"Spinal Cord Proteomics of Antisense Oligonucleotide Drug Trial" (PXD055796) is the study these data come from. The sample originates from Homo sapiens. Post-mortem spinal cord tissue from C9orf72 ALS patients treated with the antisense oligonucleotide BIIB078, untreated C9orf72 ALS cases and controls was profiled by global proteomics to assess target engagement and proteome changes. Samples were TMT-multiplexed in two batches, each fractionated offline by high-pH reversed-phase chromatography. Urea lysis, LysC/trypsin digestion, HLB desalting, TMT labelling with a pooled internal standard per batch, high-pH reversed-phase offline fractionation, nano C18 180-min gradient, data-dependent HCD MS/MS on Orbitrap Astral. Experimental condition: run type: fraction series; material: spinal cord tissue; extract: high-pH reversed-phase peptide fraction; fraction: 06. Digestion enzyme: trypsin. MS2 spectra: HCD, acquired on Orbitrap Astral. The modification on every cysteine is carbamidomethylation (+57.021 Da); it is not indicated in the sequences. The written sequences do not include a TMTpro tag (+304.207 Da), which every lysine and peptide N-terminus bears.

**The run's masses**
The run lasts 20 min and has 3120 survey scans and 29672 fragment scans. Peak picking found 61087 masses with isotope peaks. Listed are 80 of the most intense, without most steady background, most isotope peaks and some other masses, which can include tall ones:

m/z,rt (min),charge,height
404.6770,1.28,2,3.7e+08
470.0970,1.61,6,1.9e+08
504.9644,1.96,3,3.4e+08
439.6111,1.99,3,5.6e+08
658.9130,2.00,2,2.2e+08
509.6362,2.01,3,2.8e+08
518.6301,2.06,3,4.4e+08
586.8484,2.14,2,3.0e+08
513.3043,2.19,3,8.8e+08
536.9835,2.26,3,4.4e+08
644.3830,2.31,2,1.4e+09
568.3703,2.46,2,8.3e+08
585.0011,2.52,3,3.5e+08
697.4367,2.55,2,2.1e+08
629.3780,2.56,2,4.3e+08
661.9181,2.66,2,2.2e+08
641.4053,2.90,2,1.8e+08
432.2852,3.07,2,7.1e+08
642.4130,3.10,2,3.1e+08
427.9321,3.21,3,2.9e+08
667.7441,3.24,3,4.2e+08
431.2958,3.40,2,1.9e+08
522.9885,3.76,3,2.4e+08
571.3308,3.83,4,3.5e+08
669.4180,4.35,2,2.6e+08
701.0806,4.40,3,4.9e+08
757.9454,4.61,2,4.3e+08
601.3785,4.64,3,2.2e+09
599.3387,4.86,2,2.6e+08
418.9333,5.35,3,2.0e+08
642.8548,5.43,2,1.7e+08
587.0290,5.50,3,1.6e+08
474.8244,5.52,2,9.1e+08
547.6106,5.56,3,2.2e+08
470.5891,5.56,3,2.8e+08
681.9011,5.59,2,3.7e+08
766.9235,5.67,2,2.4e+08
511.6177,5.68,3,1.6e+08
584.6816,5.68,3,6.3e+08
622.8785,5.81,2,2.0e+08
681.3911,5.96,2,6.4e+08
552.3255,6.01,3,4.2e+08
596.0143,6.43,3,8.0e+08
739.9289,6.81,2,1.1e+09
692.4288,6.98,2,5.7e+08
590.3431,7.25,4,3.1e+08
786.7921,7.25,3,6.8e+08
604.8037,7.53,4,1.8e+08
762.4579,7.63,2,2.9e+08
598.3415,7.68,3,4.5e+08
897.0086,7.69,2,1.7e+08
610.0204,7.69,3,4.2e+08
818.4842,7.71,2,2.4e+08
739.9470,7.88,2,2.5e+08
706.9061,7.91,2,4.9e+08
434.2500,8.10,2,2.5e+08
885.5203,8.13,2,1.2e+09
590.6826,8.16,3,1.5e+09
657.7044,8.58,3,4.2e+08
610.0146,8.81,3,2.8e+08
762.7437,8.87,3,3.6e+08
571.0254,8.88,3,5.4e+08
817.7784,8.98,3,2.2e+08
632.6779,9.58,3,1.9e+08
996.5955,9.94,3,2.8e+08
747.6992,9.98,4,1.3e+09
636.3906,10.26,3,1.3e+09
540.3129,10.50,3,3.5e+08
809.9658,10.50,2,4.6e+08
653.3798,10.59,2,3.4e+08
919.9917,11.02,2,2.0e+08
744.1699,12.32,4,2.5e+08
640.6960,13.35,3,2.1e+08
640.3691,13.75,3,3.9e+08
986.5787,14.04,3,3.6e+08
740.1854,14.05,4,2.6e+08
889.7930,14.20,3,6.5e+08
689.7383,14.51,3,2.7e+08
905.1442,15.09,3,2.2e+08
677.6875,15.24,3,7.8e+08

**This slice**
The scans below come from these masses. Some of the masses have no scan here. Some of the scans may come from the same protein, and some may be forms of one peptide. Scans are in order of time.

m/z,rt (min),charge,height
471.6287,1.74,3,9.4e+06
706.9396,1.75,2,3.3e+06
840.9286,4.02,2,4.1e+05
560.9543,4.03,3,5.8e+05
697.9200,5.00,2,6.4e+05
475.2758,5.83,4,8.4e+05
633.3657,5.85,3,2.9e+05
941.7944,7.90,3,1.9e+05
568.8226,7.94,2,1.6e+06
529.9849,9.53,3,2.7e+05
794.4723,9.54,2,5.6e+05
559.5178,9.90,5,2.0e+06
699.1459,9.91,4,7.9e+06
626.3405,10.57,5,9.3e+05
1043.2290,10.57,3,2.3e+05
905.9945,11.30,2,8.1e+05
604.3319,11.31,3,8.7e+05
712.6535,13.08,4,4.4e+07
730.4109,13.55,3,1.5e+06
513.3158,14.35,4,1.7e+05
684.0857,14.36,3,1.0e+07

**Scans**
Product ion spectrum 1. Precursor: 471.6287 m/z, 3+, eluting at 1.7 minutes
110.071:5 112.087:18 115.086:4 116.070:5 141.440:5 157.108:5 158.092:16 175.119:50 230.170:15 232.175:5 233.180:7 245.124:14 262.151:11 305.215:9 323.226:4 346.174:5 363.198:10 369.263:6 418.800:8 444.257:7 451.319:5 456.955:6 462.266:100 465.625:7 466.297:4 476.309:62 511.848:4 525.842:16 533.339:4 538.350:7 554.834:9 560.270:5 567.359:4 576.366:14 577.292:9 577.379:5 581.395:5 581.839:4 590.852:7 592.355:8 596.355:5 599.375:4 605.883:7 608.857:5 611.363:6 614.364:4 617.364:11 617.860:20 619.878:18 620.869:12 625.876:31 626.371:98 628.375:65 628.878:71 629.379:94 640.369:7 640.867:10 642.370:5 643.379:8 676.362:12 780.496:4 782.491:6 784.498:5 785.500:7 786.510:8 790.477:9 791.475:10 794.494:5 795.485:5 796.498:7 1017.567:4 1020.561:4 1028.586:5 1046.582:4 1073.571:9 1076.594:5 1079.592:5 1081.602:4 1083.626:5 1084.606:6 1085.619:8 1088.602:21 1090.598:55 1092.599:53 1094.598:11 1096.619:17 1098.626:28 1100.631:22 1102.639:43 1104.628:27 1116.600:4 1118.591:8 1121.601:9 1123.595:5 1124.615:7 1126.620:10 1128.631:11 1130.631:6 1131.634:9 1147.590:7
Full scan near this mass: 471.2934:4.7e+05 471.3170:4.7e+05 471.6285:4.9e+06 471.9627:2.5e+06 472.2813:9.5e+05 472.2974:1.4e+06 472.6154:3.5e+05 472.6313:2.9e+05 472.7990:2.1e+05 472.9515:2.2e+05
Best hit: KVDVTSR (prob. 99%)
From: Endophilin-A1 (SH3GL2, Q99962)
What each peak is: 462.266 y4; 476.309 b3++; 175.119 y1; 619.878 b6++; 112.087 R-NH3 immonium; 525.842 b4++; 158.092 y1-NH3; 245.124 y2-NH3; 576.366 b5++; 676.362 y6; 262.151 y2; 363.198 y3; 577.292 y5; 305.215 cleaved tag; 418.800 b2++; 465.625 precursor-H2O+++; 444.257 y4-H2O; 369.263 b1++; 611.363 b6-NH3++; 346.174 y3-NH3; 560.270 y5-NH3; 157.108 y1-H2O; 567.359 b5-H2O++

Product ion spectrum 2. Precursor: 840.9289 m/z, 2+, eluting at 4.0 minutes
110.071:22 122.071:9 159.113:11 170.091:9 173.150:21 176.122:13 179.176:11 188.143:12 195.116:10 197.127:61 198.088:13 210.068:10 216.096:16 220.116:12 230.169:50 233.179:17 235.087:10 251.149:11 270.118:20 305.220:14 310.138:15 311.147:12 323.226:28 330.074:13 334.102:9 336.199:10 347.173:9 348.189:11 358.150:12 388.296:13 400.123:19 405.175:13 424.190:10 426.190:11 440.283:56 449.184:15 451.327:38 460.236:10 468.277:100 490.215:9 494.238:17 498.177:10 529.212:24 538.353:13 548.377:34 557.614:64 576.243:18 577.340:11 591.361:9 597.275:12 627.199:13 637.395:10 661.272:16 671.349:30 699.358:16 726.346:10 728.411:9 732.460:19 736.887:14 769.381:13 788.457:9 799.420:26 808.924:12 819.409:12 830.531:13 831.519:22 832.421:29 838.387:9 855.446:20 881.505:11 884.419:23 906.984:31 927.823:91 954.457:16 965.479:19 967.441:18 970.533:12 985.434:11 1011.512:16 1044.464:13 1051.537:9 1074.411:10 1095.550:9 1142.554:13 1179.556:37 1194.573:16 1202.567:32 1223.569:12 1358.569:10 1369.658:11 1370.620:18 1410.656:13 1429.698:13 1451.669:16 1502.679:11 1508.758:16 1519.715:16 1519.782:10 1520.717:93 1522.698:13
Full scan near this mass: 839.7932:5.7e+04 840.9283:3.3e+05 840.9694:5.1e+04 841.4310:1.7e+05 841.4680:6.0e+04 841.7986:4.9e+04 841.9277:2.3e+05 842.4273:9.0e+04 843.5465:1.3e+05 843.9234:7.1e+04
Best hit: YACQGCWK (prob. 99%)
From: Zinc finger and SCAN domain-containing protein 18 (ZSCAN18, Q8TBC5)
What each peak is: 468.277 b1; 440.283 a1; 451.327 y1; 671.349 a3; 832.421 precursor-NH3++; 884.419 b5; 965.479 y5-NH3; 699.358 b3; 305.220 cleaved tag; 1142.554 y6; 1044.464 b6; 637.395 y2

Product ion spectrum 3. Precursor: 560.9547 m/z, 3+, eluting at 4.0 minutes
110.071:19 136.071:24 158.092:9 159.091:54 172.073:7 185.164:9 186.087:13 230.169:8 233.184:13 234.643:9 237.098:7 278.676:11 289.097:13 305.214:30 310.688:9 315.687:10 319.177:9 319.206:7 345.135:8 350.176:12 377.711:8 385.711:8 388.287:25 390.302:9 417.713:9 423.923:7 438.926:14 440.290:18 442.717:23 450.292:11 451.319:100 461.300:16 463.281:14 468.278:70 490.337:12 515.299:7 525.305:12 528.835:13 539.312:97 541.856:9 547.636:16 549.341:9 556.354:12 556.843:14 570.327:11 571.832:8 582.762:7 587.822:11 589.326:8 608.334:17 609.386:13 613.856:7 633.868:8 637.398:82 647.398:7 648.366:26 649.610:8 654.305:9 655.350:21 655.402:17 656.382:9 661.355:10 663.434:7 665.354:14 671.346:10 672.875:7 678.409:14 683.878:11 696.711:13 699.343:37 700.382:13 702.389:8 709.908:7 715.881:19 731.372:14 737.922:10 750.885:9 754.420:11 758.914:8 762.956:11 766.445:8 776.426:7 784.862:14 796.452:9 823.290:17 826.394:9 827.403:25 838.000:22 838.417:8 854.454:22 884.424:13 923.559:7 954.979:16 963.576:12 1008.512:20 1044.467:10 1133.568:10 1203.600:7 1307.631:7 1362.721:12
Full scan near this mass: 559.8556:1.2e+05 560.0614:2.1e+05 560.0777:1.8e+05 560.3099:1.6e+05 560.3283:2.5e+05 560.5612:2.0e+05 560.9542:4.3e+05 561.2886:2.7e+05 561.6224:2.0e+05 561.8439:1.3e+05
Same neutral mass as scan 2, at another charge and at about the same time. Recurring here: that scan's b1, b3, b5, y1 and y2.
Best hit: YACQGCWK (prob. 99%)
From: Zinc finger and SCAN domain-containing protein 18 (ZSCAN18, Q8TBC5)
What each peak is: 451.319 y1; 539.312 b2; 637.398 y2; 468.278 b1; 159.091 W immonium; 699.343 b3; 305.214 cleaved tag; 827.403 b4; 854.454 y4; 884.424 b5; 671.346 a3; 310.688 y2-NH3++; 319.206 y2++

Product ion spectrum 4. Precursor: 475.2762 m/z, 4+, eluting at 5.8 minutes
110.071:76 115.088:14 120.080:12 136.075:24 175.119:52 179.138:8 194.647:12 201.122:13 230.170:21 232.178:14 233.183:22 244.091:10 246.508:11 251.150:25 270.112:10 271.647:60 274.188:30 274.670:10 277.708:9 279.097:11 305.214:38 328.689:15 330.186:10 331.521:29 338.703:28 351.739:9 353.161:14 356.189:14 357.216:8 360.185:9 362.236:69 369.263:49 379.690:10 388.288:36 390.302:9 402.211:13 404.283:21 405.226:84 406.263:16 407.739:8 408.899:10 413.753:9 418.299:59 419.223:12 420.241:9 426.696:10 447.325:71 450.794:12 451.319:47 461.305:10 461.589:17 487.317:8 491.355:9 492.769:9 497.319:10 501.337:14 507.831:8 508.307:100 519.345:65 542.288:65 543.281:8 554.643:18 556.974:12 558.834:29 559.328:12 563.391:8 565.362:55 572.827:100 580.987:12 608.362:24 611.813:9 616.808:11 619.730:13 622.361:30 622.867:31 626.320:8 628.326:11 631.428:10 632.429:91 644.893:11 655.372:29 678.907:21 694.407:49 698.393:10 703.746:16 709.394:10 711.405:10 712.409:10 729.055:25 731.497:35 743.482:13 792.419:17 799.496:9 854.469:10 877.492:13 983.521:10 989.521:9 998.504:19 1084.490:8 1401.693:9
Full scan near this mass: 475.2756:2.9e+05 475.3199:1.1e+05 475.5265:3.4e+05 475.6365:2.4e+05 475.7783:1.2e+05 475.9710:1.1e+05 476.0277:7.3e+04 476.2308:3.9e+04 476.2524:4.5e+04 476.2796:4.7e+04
Best hit: KYDEVLHMVR (prob. 99%)
From: Coatomer subunit alpha (COPA, P53621)
What each peak is: 572.827 b4++; 508.307 b3++; 405.226 y3; 110.071 H immonium; 542.288 y4; 271.647 y4++; 175.119 y1; 369.263 b1++; 305.214 cleaved tag; 622.867 b5++ iso1; 274.188 y2; 622.361 b5++; 655.372 y5; 136.075 Y immonium; 678.907 b6++; 998.504 y8; 450.794 b2++

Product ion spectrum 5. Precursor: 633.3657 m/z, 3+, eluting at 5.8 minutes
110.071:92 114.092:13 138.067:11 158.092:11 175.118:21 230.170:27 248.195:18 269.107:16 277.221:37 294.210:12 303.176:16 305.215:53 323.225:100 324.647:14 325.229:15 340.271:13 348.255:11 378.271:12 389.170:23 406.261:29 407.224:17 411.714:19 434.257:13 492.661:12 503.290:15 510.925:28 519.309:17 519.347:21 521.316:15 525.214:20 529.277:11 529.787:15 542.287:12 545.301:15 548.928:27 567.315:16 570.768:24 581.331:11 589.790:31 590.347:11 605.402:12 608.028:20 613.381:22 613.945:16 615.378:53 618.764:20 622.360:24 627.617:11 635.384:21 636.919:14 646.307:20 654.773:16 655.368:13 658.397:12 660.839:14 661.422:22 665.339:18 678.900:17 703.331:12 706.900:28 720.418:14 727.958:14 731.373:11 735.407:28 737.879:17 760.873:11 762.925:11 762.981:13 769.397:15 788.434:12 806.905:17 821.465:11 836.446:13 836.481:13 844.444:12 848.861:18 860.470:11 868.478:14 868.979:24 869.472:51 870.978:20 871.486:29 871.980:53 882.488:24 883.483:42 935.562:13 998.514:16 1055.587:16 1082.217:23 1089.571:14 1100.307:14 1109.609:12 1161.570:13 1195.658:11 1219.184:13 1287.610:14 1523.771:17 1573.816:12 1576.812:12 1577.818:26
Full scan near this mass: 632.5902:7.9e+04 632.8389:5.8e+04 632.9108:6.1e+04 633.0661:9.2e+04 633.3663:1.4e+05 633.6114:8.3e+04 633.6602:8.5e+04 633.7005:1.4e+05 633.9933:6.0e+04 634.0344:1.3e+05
Same neutral mass as scan 4, in a different charge state and at about the same time. The peaks in common include scan 4's b5++, b6++, y1, y4, y5 and y8.
Best hit: KYDEVLHMVR (prob. 90%)
From: Coatomer subunit alpha (COPA, P53621)
What each peak is: 110.071 H immonium; 305.215 cleaved tag; 883.483 y7; 622.360 b5++; 175.118 y1; 678.900 b6++; 998.514 y8; 1161.570 y9; 655.368 y5; 542.287 y4; 158.092 y1-NH3

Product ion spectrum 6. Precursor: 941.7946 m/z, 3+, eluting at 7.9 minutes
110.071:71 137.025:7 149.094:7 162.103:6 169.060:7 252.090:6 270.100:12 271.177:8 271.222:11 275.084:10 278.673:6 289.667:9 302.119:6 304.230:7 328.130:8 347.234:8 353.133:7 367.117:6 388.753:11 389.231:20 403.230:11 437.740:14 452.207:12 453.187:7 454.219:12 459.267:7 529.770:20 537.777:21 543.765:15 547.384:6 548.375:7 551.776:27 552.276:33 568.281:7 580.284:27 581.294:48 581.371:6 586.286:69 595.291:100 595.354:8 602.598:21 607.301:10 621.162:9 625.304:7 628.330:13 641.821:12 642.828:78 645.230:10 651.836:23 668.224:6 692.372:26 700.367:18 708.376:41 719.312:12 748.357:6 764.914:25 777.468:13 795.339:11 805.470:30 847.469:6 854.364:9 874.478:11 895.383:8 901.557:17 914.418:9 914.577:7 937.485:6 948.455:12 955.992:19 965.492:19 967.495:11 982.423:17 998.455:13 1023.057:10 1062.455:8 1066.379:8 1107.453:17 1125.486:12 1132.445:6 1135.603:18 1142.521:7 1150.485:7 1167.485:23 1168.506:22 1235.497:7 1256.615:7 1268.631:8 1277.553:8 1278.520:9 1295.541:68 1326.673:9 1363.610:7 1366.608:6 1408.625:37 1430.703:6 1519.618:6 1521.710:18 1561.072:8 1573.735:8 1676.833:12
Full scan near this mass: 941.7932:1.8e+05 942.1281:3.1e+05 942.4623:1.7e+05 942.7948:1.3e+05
Best hit: ICNICHSLLIQGQSCETCGIR (prob. 99%)
From: Non-structural maintenance of chromosomes element 1 homolog (NSMCE1, Q8WV22)
What each peak is: 595.291 b7++; 642.828 b8-H2O++; 110.071 H immonium; 586.286 b7-H2O++; 1295.541 y11; 708.376 b9++; 1408.625 y12; 552.276 b6++ iso1; 805.470 b4; 551.776 b6++; 692.372 b3; 764.914 b10++; 1167.485 y10; 651.836 b8++; 955.992 b14-H2O++; 965.492 b5; 1521.710 y13; 982.423 y8; 948.455 b5-NH3; 1278.520 y11-NH3; 895.383 y7; 1277.553 y11-H2O; 271.177 y2-NH3; 937.485 a5

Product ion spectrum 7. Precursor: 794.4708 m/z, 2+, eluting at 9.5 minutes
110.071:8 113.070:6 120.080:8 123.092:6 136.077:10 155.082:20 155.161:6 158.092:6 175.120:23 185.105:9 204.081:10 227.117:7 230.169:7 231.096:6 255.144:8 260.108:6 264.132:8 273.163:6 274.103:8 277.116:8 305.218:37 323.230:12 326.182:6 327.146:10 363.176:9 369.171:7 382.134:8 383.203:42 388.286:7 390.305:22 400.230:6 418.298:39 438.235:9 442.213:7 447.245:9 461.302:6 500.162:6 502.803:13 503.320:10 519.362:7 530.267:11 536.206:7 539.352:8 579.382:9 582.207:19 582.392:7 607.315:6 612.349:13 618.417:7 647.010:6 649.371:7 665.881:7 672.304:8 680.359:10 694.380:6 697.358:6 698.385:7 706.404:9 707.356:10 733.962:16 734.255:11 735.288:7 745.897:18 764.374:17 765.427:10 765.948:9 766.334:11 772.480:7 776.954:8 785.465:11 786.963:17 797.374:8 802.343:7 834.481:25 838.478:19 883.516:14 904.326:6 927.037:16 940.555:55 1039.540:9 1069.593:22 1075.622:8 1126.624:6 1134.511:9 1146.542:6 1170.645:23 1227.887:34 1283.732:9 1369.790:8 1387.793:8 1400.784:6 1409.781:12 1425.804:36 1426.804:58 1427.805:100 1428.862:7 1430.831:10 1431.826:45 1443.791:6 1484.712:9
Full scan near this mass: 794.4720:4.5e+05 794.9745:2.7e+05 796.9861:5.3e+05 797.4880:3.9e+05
Best hit: ITEVSLGALGPAR (prob. 99%)
From: Chondroadherin-like protein (CHADL, Q6NUI6)
What each peak is: 940.555 y10; 383.203 y4-NH3; 418.298 b1; 834.481 b5; 175.120 y1; 1170.645 y12; 1069.593 y11; 390.305 a1; 785.465 precursor-H2O++; 1075.622 b8; 158.092 y1-NH3; 400.230 y4; 326.182 y3-NH3

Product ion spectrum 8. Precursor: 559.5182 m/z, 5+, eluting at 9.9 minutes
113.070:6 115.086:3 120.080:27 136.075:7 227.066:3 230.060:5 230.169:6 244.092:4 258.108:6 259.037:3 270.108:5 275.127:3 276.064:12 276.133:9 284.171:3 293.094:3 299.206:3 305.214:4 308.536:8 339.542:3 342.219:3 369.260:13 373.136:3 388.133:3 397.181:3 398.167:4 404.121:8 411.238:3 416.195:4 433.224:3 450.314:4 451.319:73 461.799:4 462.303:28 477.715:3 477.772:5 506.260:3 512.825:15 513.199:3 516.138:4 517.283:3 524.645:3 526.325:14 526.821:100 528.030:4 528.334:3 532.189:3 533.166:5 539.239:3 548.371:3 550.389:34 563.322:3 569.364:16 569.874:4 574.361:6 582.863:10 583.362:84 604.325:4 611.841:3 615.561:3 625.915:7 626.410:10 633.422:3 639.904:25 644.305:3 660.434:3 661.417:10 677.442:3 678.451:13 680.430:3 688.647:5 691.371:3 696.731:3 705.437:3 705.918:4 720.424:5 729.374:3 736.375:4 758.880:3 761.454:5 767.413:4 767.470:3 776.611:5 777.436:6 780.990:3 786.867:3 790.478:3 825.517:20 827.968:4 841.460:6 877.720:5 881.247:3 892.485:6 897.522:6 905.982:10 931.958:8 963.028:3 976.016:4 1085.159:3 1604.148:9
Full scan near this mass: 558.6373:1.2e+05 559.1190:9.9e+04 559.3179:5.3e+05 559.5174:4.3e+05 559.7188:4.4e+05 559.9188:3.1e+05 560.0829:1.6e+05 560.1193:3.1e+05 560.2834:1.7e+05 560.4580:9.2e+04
Best hit: KWELICDQ[+0.9840]ERFQVK picked at isotope +1 (prob. 50%) / KWELICDQERFQVK picked at isotope +2 (prob. 35%) / none of these (prob. 15%)
From: Formin-like protein 2 (FMNL2, Q96PY5) (or a close relative)
What each peak is, taking the likeliest candidate: 526.821 b3++; 583.362 b4++; 451.319 y1; 550.389 y2; 462.303 b2++; 120.080 F immonium; 639.904 b5++; 825.517 y4; 369.260 b1++; 678.451 y3; 276.064 internal-CD; 661.417 y3-NH3; 276.133 internal-FQ; 574.361 b4-H2O++; 777.436 b7++; 976.016 b10-NH3++; 305.214 cleaved tag; 660.434 y3-H2O; 611.841 y7-NH3++

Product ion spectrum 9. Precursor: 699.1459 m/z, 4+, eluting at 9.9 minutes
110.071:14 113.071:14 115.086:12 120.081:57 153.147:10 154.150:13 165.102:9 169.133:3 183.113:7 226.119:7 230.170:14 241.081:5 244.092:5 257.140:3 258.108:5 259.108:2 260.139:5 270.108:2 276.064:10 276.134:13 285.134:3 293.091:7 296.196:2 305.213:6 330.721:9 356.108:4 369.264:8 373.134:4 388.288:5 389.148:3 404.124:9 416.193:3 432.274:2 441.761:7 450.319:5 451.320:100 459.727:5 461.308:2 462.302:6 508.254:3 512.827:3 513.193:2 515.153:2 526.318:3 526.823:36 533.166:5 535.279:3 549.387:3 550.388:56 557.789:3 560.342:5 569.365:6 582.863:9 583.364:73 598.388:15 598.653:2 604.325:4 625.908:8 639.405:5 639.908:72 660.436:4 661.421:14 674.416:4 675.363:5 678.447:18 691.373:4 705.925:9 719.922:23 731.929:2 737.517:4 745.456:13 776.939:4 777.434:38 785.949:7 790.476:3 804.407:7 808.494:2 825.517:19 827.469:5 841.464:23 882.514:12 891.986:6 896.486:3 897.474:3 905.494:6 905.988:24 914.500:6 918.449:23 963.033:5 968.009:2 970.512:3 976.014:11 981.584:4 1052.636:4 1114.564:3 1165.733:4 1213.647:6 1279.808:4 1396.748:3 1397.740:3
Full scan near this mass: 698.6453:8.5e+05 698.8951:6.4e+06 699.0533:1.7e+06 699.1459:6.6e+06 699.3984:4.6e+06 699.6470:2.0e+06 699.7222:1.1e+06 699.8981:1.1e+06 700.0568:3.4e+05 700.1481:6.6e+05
Best hit: KWELICDQERFQVK picked at isotope +2 (prob. 55%) / KWELICDQ[+0.9840]ERFQVK picked at isotope +1 (prob. 35%)
From: Formin-like protein 2 (FMNL2, Q96PY5) (or a close relative)
What each peak is, taking the likeliest candidate: 451.320 y1; 583.364 b4++; 639.908 b5++; 120.081 F immonium; 550.388 y2; 777.434 b7++; 526.823 b3++; 905.988 b9++; 719.922 b6++; 841.464 b8++; 825.517 y4; 678.447 y3; 661.421 y3-NH3; 276.134 internal-FQ; 276.064 internal-CD; 404.124 internal-CDQ; 369.264 b1++; 462.302 b2++; 305.213 cleaved tag; 258.108 internal-QE; 244.092 internal-DQ; 533.166 internal-CDQE; 737.517 b1; 373.134 internal-DQE; 660.436 y3-H2O; 1165.733 b4; 1052.636 b3; 897.474 b9-NH3++; 389.148 internal-ICD; 808.494 y4-NH3

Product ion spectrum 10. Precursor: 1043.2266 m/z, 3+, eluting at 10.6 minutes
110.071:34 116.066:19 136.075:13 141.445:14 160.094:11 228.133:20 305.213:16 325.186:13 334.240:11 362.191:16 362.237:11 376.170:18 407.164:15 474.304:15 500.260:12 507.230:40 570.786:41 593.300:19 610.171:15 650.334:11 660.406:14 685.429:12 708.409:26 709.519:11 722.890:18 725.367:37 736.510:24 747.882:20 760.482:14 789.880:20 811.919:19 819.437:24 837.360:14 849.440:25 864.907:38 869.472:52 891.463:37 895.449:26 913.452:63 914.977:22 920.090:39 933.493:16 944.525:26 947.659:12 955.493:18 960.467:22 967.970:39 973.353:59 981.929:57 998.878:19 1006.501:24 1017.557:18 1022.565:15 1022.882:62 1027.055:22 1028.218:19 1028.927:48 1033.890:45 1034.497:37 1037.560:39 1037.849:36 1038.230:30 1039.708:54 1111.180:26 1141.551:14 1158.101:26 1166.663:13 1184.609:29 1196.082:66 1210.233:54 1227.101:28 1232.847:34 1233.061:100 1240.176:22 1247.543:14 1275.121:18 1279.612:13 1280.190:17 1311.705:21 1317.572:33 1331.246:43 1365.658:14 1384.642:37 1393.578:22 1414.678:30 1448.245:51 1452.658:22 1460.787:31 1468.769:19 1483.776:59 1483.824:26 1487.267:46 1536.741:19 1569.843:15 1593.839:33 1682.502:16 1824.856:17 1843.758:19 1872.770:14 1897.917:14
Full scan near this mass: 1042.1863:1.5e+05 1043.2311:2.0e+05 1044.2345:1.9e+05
Best hit: KPLENLSDEDRFMMQFSK (prob. 90%)
From: Formin-like protein 2 (FMNL2, Q96PY5)
What each peak is: 1196.082 y17++; 1037.560 precursor-NH3+++; 944.525 y5; 1158.101 b14++; 960.467 y13-H2O++; 1027.055 b12++; 811.919 y10++; 1824.856 y12; 305.213 cleaved tag; 947.659 b3; 685.429 y3; 709.519 a1

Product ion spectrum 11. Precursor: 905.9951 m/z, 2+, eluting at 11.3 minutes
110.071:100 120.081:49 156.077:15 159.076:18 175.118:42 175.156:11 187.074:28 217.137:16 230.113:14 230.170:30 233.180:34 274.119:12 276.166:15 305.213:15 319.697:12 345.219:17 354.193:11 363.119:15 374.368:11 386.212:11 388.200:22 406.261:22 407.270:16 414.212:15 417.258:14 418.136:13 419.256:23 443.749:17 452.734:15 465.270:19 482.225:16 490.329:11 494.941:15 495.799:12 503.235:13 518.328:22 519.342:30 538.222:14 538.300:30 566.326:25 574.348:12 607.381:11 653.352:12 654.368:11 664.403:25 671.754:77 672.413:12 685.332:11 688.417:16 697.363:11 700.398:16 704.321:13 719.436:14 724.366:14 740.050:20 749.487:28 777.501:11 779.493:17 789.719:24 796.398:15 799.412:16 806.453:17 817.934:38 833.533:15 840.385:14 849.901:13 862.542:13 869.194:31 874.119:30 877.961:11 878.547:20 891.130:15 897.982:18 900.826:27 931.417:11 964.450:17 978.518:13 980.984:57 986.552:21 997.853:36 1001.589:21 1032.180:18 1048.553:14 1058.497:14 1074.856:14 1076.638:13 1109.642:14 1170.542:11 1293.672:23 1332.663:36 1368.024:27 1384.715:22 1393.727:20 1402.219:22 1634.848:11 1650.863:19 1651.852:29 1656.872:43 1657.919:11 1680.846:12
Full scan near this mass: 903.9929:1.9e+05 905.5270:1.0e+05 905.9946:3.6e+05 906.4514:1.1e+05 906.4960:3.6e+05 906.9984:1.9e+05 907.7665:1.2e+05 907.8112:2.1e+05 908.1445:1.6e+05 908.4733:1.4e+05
Best hit: NVGLCEAIVQFTR (prob. 90%)
From: Vacuolar fusion protein CCZ1 homolog (CCZ1, P86791)
What each peak is: 120.081 F immonium; 175.118 y1; 419.256 b1; 1293.672 y11; 518.328 b2; 305.213 cleaved tag; 276.166 y2; 1048.553 b7; 490.329 a2

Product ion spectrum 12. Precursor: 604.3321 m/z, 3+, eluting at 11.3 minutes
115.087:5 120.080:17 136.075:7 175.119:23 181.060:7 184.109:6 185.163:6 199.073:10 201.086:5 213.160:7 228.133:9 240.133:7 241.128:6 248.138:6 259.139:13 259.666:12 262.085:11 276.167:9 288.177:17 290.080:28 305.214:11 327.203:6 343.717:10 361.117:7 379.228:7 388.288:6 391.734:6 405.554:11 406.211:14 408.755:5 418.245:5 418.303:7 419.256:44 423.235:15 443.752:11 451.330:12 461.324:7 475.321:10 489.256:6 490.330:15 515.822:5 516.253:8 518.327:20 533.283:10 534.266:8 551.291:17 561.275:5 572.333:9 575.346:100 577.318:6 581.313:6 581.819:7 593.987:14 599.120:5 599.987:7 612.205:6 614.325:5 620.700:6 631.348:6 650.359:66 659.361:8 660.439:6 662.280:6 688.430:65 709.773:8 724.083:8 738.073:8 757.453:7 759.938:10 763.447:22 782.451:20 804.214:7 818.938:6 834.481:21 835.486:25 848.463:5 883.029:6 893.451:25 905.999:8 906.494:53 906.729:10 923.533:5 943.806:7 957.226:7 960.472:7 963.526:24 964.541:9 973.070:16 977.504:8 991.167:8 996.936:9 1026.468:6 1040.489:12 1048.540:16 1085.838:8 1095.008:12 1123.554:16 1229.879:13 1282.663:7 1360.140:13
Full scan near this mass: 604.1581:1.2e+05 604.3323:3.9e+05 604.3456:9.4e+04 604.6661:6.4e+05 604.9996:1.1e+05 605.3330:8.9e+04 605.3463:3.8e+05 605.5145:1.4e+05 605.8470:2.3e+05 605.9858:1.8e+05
The same neutral mass as scan 11, at another charge and at about the same time. Recurring here: scan 11's b1, b2, b7, y1 and y2.
Best hit: NVGLCEAIVQFTR (prob. 99%)
From: Vacuolar fusion protein CCZ1 homolog (CCZ1, P86791)
What each peak is: 575.346 b3; 650.359 y5; 688.430 b4; 419.256 b1; 290.080 internal-CE; 963.526 y8; 175.119 y1; 763.447 y6; 834.481 y7; 518.327 b2; 551.291 y4; 120.080 F immonium; 1123.554 y9; 1048.540 b7; 423.235 y3; 490.330 a2; 406.211 y3-NH3; 259.139 y2-NH3; 262.085 internal-CE-CO; 305.214 cleaved tag; 533.283 y4-H2O; 276.167 y2; 228.133 internal-VQ; 534.266 y4-NH3; 977.504 b6; 960.472 b6-NH3; 361.117 internal-CEA; 213.160 internal-IV; 660.439 a4; 185.163 internal-IV-CO; 201.086 internal-EA; 848.463 b5

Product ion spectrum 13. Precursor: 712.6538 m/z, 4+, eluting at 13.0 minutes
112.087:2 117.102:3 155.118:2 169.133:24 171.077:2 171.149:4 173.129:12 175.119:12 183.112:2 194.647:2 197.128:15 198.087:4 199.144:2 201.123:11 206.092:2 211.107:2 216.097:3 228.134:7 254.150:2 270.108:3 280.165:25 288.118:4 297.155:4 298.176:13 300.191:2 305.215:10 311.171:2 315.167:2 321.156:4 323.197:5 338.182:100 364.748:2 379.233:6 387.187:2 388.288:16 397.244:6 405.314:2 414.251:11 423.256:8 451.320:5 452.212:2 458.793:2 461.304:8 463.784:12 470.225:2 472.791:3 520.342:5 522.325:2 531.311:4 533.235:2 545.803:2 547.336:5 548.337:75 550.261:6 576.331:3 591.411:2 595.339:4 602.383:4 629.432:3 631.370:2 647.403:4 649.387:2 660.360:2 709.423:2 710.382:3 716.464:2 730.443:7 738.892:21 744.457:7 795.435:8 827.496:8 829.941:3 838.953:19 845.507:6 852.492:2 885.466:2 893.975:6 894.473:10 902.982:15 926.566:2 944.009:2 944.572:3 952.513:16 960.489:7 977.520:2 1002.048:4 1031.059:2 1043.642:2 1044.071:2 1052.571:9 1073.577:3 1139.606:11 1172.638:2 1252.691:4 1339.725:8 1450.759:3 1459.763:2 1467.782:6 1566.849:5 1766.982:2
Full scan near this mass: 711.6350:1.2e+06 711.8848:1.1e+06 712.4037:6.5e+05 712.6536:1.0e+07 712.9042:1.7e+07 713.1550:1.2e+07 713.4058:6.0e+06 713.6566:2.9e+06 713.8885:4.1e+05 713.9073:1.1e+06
Best hit: none found

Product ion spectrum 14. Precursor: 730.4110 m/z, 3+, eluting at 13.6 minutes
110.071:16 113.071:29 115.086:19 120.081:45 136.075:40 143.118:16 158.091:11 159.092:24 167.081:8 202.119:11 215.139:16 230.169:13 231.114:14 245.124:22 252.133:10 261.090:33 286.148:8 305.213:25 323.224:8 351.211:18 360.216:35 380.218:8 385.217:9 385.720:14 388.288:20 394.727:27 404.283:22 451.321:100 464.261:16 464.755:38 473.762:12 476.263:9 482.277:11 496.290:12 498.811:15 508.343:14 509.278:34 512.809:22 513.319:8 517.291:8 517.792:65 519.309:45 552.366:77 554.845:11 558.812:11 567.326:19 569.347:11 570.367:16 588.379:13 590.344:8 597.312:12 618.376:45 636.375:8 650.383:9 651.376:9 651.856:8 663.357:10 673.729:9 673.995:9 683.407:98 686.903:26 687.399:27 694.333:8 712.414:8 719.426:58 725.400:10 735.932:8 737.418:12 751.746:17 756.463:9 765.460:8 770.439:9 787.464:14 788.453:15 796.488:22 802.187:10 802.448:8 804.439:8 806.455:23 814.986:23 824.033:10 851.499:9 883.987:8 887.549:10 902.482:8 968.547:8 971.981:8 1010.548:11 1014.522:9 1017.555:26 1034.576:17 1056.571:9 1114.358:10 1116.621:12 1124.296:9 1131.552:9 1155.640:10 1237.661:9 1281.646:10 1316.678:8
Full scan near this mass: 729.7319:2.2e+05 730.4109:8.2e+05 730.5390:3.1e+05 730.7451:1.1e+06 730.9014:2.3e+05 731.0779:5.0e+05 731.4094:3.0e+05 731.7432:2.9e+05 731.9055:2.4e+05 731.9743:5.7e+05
Best hit: VDVTSR[+0.9840]AVMEIMTK (prob. 90%)
From: Endophilin-A1 (SH3GL2, Q99962)
What each peak is: 451.321 y1; 683.407 y3; 552.366 y2; 517.792 b7++; 719.426 b4; 519.309 b2; 618.376 b3; 509.278 b7-NH3++; 1017.555 b7-NH3; 305.213 cleaved tag; 806.455 b5; 404.283 b1; 796.488 y4; 567.326 b8++; 1034.576 b7; 1116.621 b8-NH3; 473.762 b6-NH3++; 482.277 b6++; 558.812 b8-NH3++; 1155.640 y7; 1056.571 y6

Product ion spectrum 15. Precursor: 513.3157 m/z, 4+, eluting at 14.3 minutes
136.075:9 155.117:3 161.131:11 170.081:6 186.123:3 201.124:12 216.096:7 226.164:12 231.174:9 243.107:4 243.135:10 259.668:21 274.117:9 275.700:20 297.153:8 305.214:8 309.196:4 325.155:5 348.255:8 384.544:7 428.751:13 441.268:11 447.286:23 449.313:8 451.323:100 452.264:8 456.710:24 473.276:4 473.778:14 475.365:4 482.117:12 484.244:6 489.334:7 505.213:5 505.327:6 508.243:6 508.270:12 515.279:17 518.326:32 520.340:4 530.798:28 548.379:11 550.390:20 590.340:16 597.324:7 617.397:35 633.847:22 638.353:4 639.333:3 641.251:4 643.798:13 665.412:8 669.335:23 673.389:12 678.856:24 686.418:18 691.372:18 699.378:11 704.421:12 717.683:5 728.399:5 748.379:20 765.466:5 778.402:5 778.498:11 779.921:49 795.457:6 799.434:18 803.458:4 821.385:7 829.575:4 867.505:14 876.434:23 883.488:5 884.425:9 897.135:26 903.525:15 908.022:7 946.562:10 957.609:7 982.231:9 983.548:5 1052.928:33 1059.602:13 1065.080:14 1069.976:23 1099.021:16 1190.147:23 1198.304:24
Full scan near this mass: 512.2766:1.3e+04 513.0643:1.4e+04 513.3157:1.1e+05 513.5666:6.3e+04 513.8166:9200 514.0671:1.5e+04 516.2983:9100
Best hit: AAAVSLENVLLDVK (prob. 99%)
From: Formin-like protein 2 (FMNL2, Q96PY5) (or a close relative)
What each peak is: 451.323 y1; 617.397 b4; 518.326 b3; 447.286 b2; 550.390 y2; 275.700 y2++; 686.418 b5-H2O; 226.164 y1++; 704.421 b5; 778.498 y4; 946.562 b7; 305.214 cleaved tag; 665.412 y3; 348.255 a1

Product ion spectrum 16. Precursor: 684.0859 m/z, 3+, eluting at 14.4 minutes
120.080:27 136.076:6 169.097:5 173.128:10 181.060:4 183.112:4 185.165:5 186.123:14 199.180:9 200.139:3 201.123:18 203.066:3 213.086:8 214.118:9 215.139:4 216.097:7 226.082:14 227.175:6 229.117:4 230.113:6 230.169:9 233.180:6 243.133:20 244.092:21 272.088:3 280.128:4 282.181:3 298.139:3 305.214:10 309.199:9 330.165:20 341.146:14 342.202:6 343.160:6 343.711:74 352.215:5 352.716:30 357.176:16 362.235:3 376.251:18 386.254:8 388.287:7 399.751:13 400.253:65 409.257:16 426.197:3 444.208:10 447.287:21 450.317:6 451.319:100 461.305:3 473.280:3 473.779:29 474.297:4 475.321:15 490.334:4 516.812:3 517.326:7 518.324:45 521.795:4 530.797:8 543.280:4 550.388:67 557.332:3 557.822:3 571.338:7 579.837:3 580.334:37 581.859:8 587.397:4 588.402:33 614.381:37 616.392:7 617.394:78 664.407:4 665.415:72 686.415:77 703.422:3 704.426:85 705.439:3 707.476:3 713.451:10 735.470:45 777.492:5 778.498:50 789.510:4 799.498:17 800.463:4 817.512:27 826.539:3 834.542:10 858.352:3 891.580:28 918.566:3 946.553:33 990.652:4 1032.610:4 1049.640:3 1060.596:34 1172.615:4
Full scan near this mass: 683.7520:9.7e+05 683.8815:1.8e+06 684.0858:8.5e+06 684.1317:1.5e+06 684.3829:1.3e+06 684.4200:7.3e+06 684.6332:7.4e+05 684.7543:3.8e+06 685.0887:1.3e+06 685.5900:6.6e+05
Same neutral mass as scan 15, in a different charge state and at about the same time. The peaks in common include scan 15's b3, b4, b5, b7, y1, y2, y3 and y4.
Best hit: AAAVSLENVLLDVK (prob. 99%)
From: Formin-like protein 2 (FMNL2, Q96PY5) (or a close relative)
What each peak is: 451.319 y1; 704.426 b5; 617.394 b4; 686.415 b5-H2O; 665.415 y3; 550.388 y2; 778.498 y4; 518.324 b3; 1060.596 b8; 946.553 b7; 891.580 y5; 817.512 b6; 447.287 b2; 244.092 internal-EN; 243.133 internal-LE; 330.165 internal-SLE; 376.251 b1; 201.123 internal-SL; 799.498 b6-H2O; 357.176 internal-LEN; 186.123 internal-NV-CO; 226.082 internal-EN-H2O; 173.128 internal-SL-CO; 305.214 cleaved tag; 444.208 internal-SLEN; 214.118 internal-NV; 199.180 internal-LL-CO; 216.097 internal-EN-CO; 227.175 internal-LL; 343.160 internal-ENV; 342.202 internal-LLD; 183.112 internal-SL-H2O; 215.139 internal-LE-CO; 490.334 a3; 229.117 internal-LD; 789.510 a6; 990.652 y6

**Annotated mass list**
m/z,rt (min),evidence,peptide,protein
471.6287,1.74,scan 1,KVDVTSR,SH3GL2
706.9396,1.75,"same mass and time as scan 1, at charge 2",KVDVTSR,SH3GL2
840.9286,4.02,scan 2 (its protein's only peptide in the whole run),YACQGCWK,ZSCAN18 (rests on one peptide)
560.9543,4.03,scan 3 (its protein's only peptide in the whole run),YACQGCWK,ZSCAN18 (rests on one peptide)
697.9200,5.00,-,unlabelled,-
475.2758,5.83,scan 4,KYDEVLHMVR,COPA
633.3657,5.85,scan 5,KYDEVLHMVR,COPA
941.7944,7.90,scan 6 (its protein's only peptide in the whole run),ICNICHSLLIQGQSCETCGIR,NSMCE1 (rests on one peptide)
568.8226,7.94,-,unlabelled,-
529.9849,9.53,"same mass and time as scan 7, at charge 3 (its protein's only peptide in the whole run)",ITEVSLGALGPAR,CHADL (rests on one peptide)
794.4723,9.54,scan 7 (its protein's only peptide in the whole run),ITEVSLGALGPAR,CHADL (rests on one peptide)
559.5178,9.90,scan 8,KWELICDQ[+0.9840]ERFQVK picked at isotope +1 (uncertain),FMNL2 (or a close relative)
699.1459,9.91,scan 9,KWELICDQERFQVK picked at isotope +2 (uncertain),FMNL2 (or a close relative)
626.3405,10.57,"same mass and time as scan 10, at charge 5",KPLENLSDEDRFMMQFSK,FMNL2
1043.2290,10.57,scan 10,KPLENLSDEDRFMMQFSK,FMNL2
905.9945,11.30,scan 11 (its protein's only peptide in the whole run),NVGLCEAIVQFTR,CCZ1 (rests on one peptide)
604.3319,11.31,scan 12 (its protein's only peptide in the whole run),NVGLCEAIVQFTR,CCZ1 (rests on one peptide)
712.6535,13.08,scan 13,unlabelled,-
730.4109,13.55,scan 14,VDVTSR[+0.9840]AVMEIMTK,SH3GL2
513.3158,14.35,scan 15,AAAVSLENVLLDVK,FMNL2 (or a close relative)
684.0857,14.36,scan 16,AAAVSLENVLLDVK,FMNL2 (or a close relative)

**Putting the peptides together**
- Scans 1 and 14: 2 peptides of Endophilin-A1 (SH3GL2, Q99962). These scans cover residues 39-53 of its 352 residues.
- Scans 8, 9, 10, 15 and 16: 3 peptides of Formin-like protein 2 (FMNL2, Q96PY5). These scans cover residues 60-73, 757-774 and 891-904 of its 1086 residues. 2 of the peptides could also come from a close relative.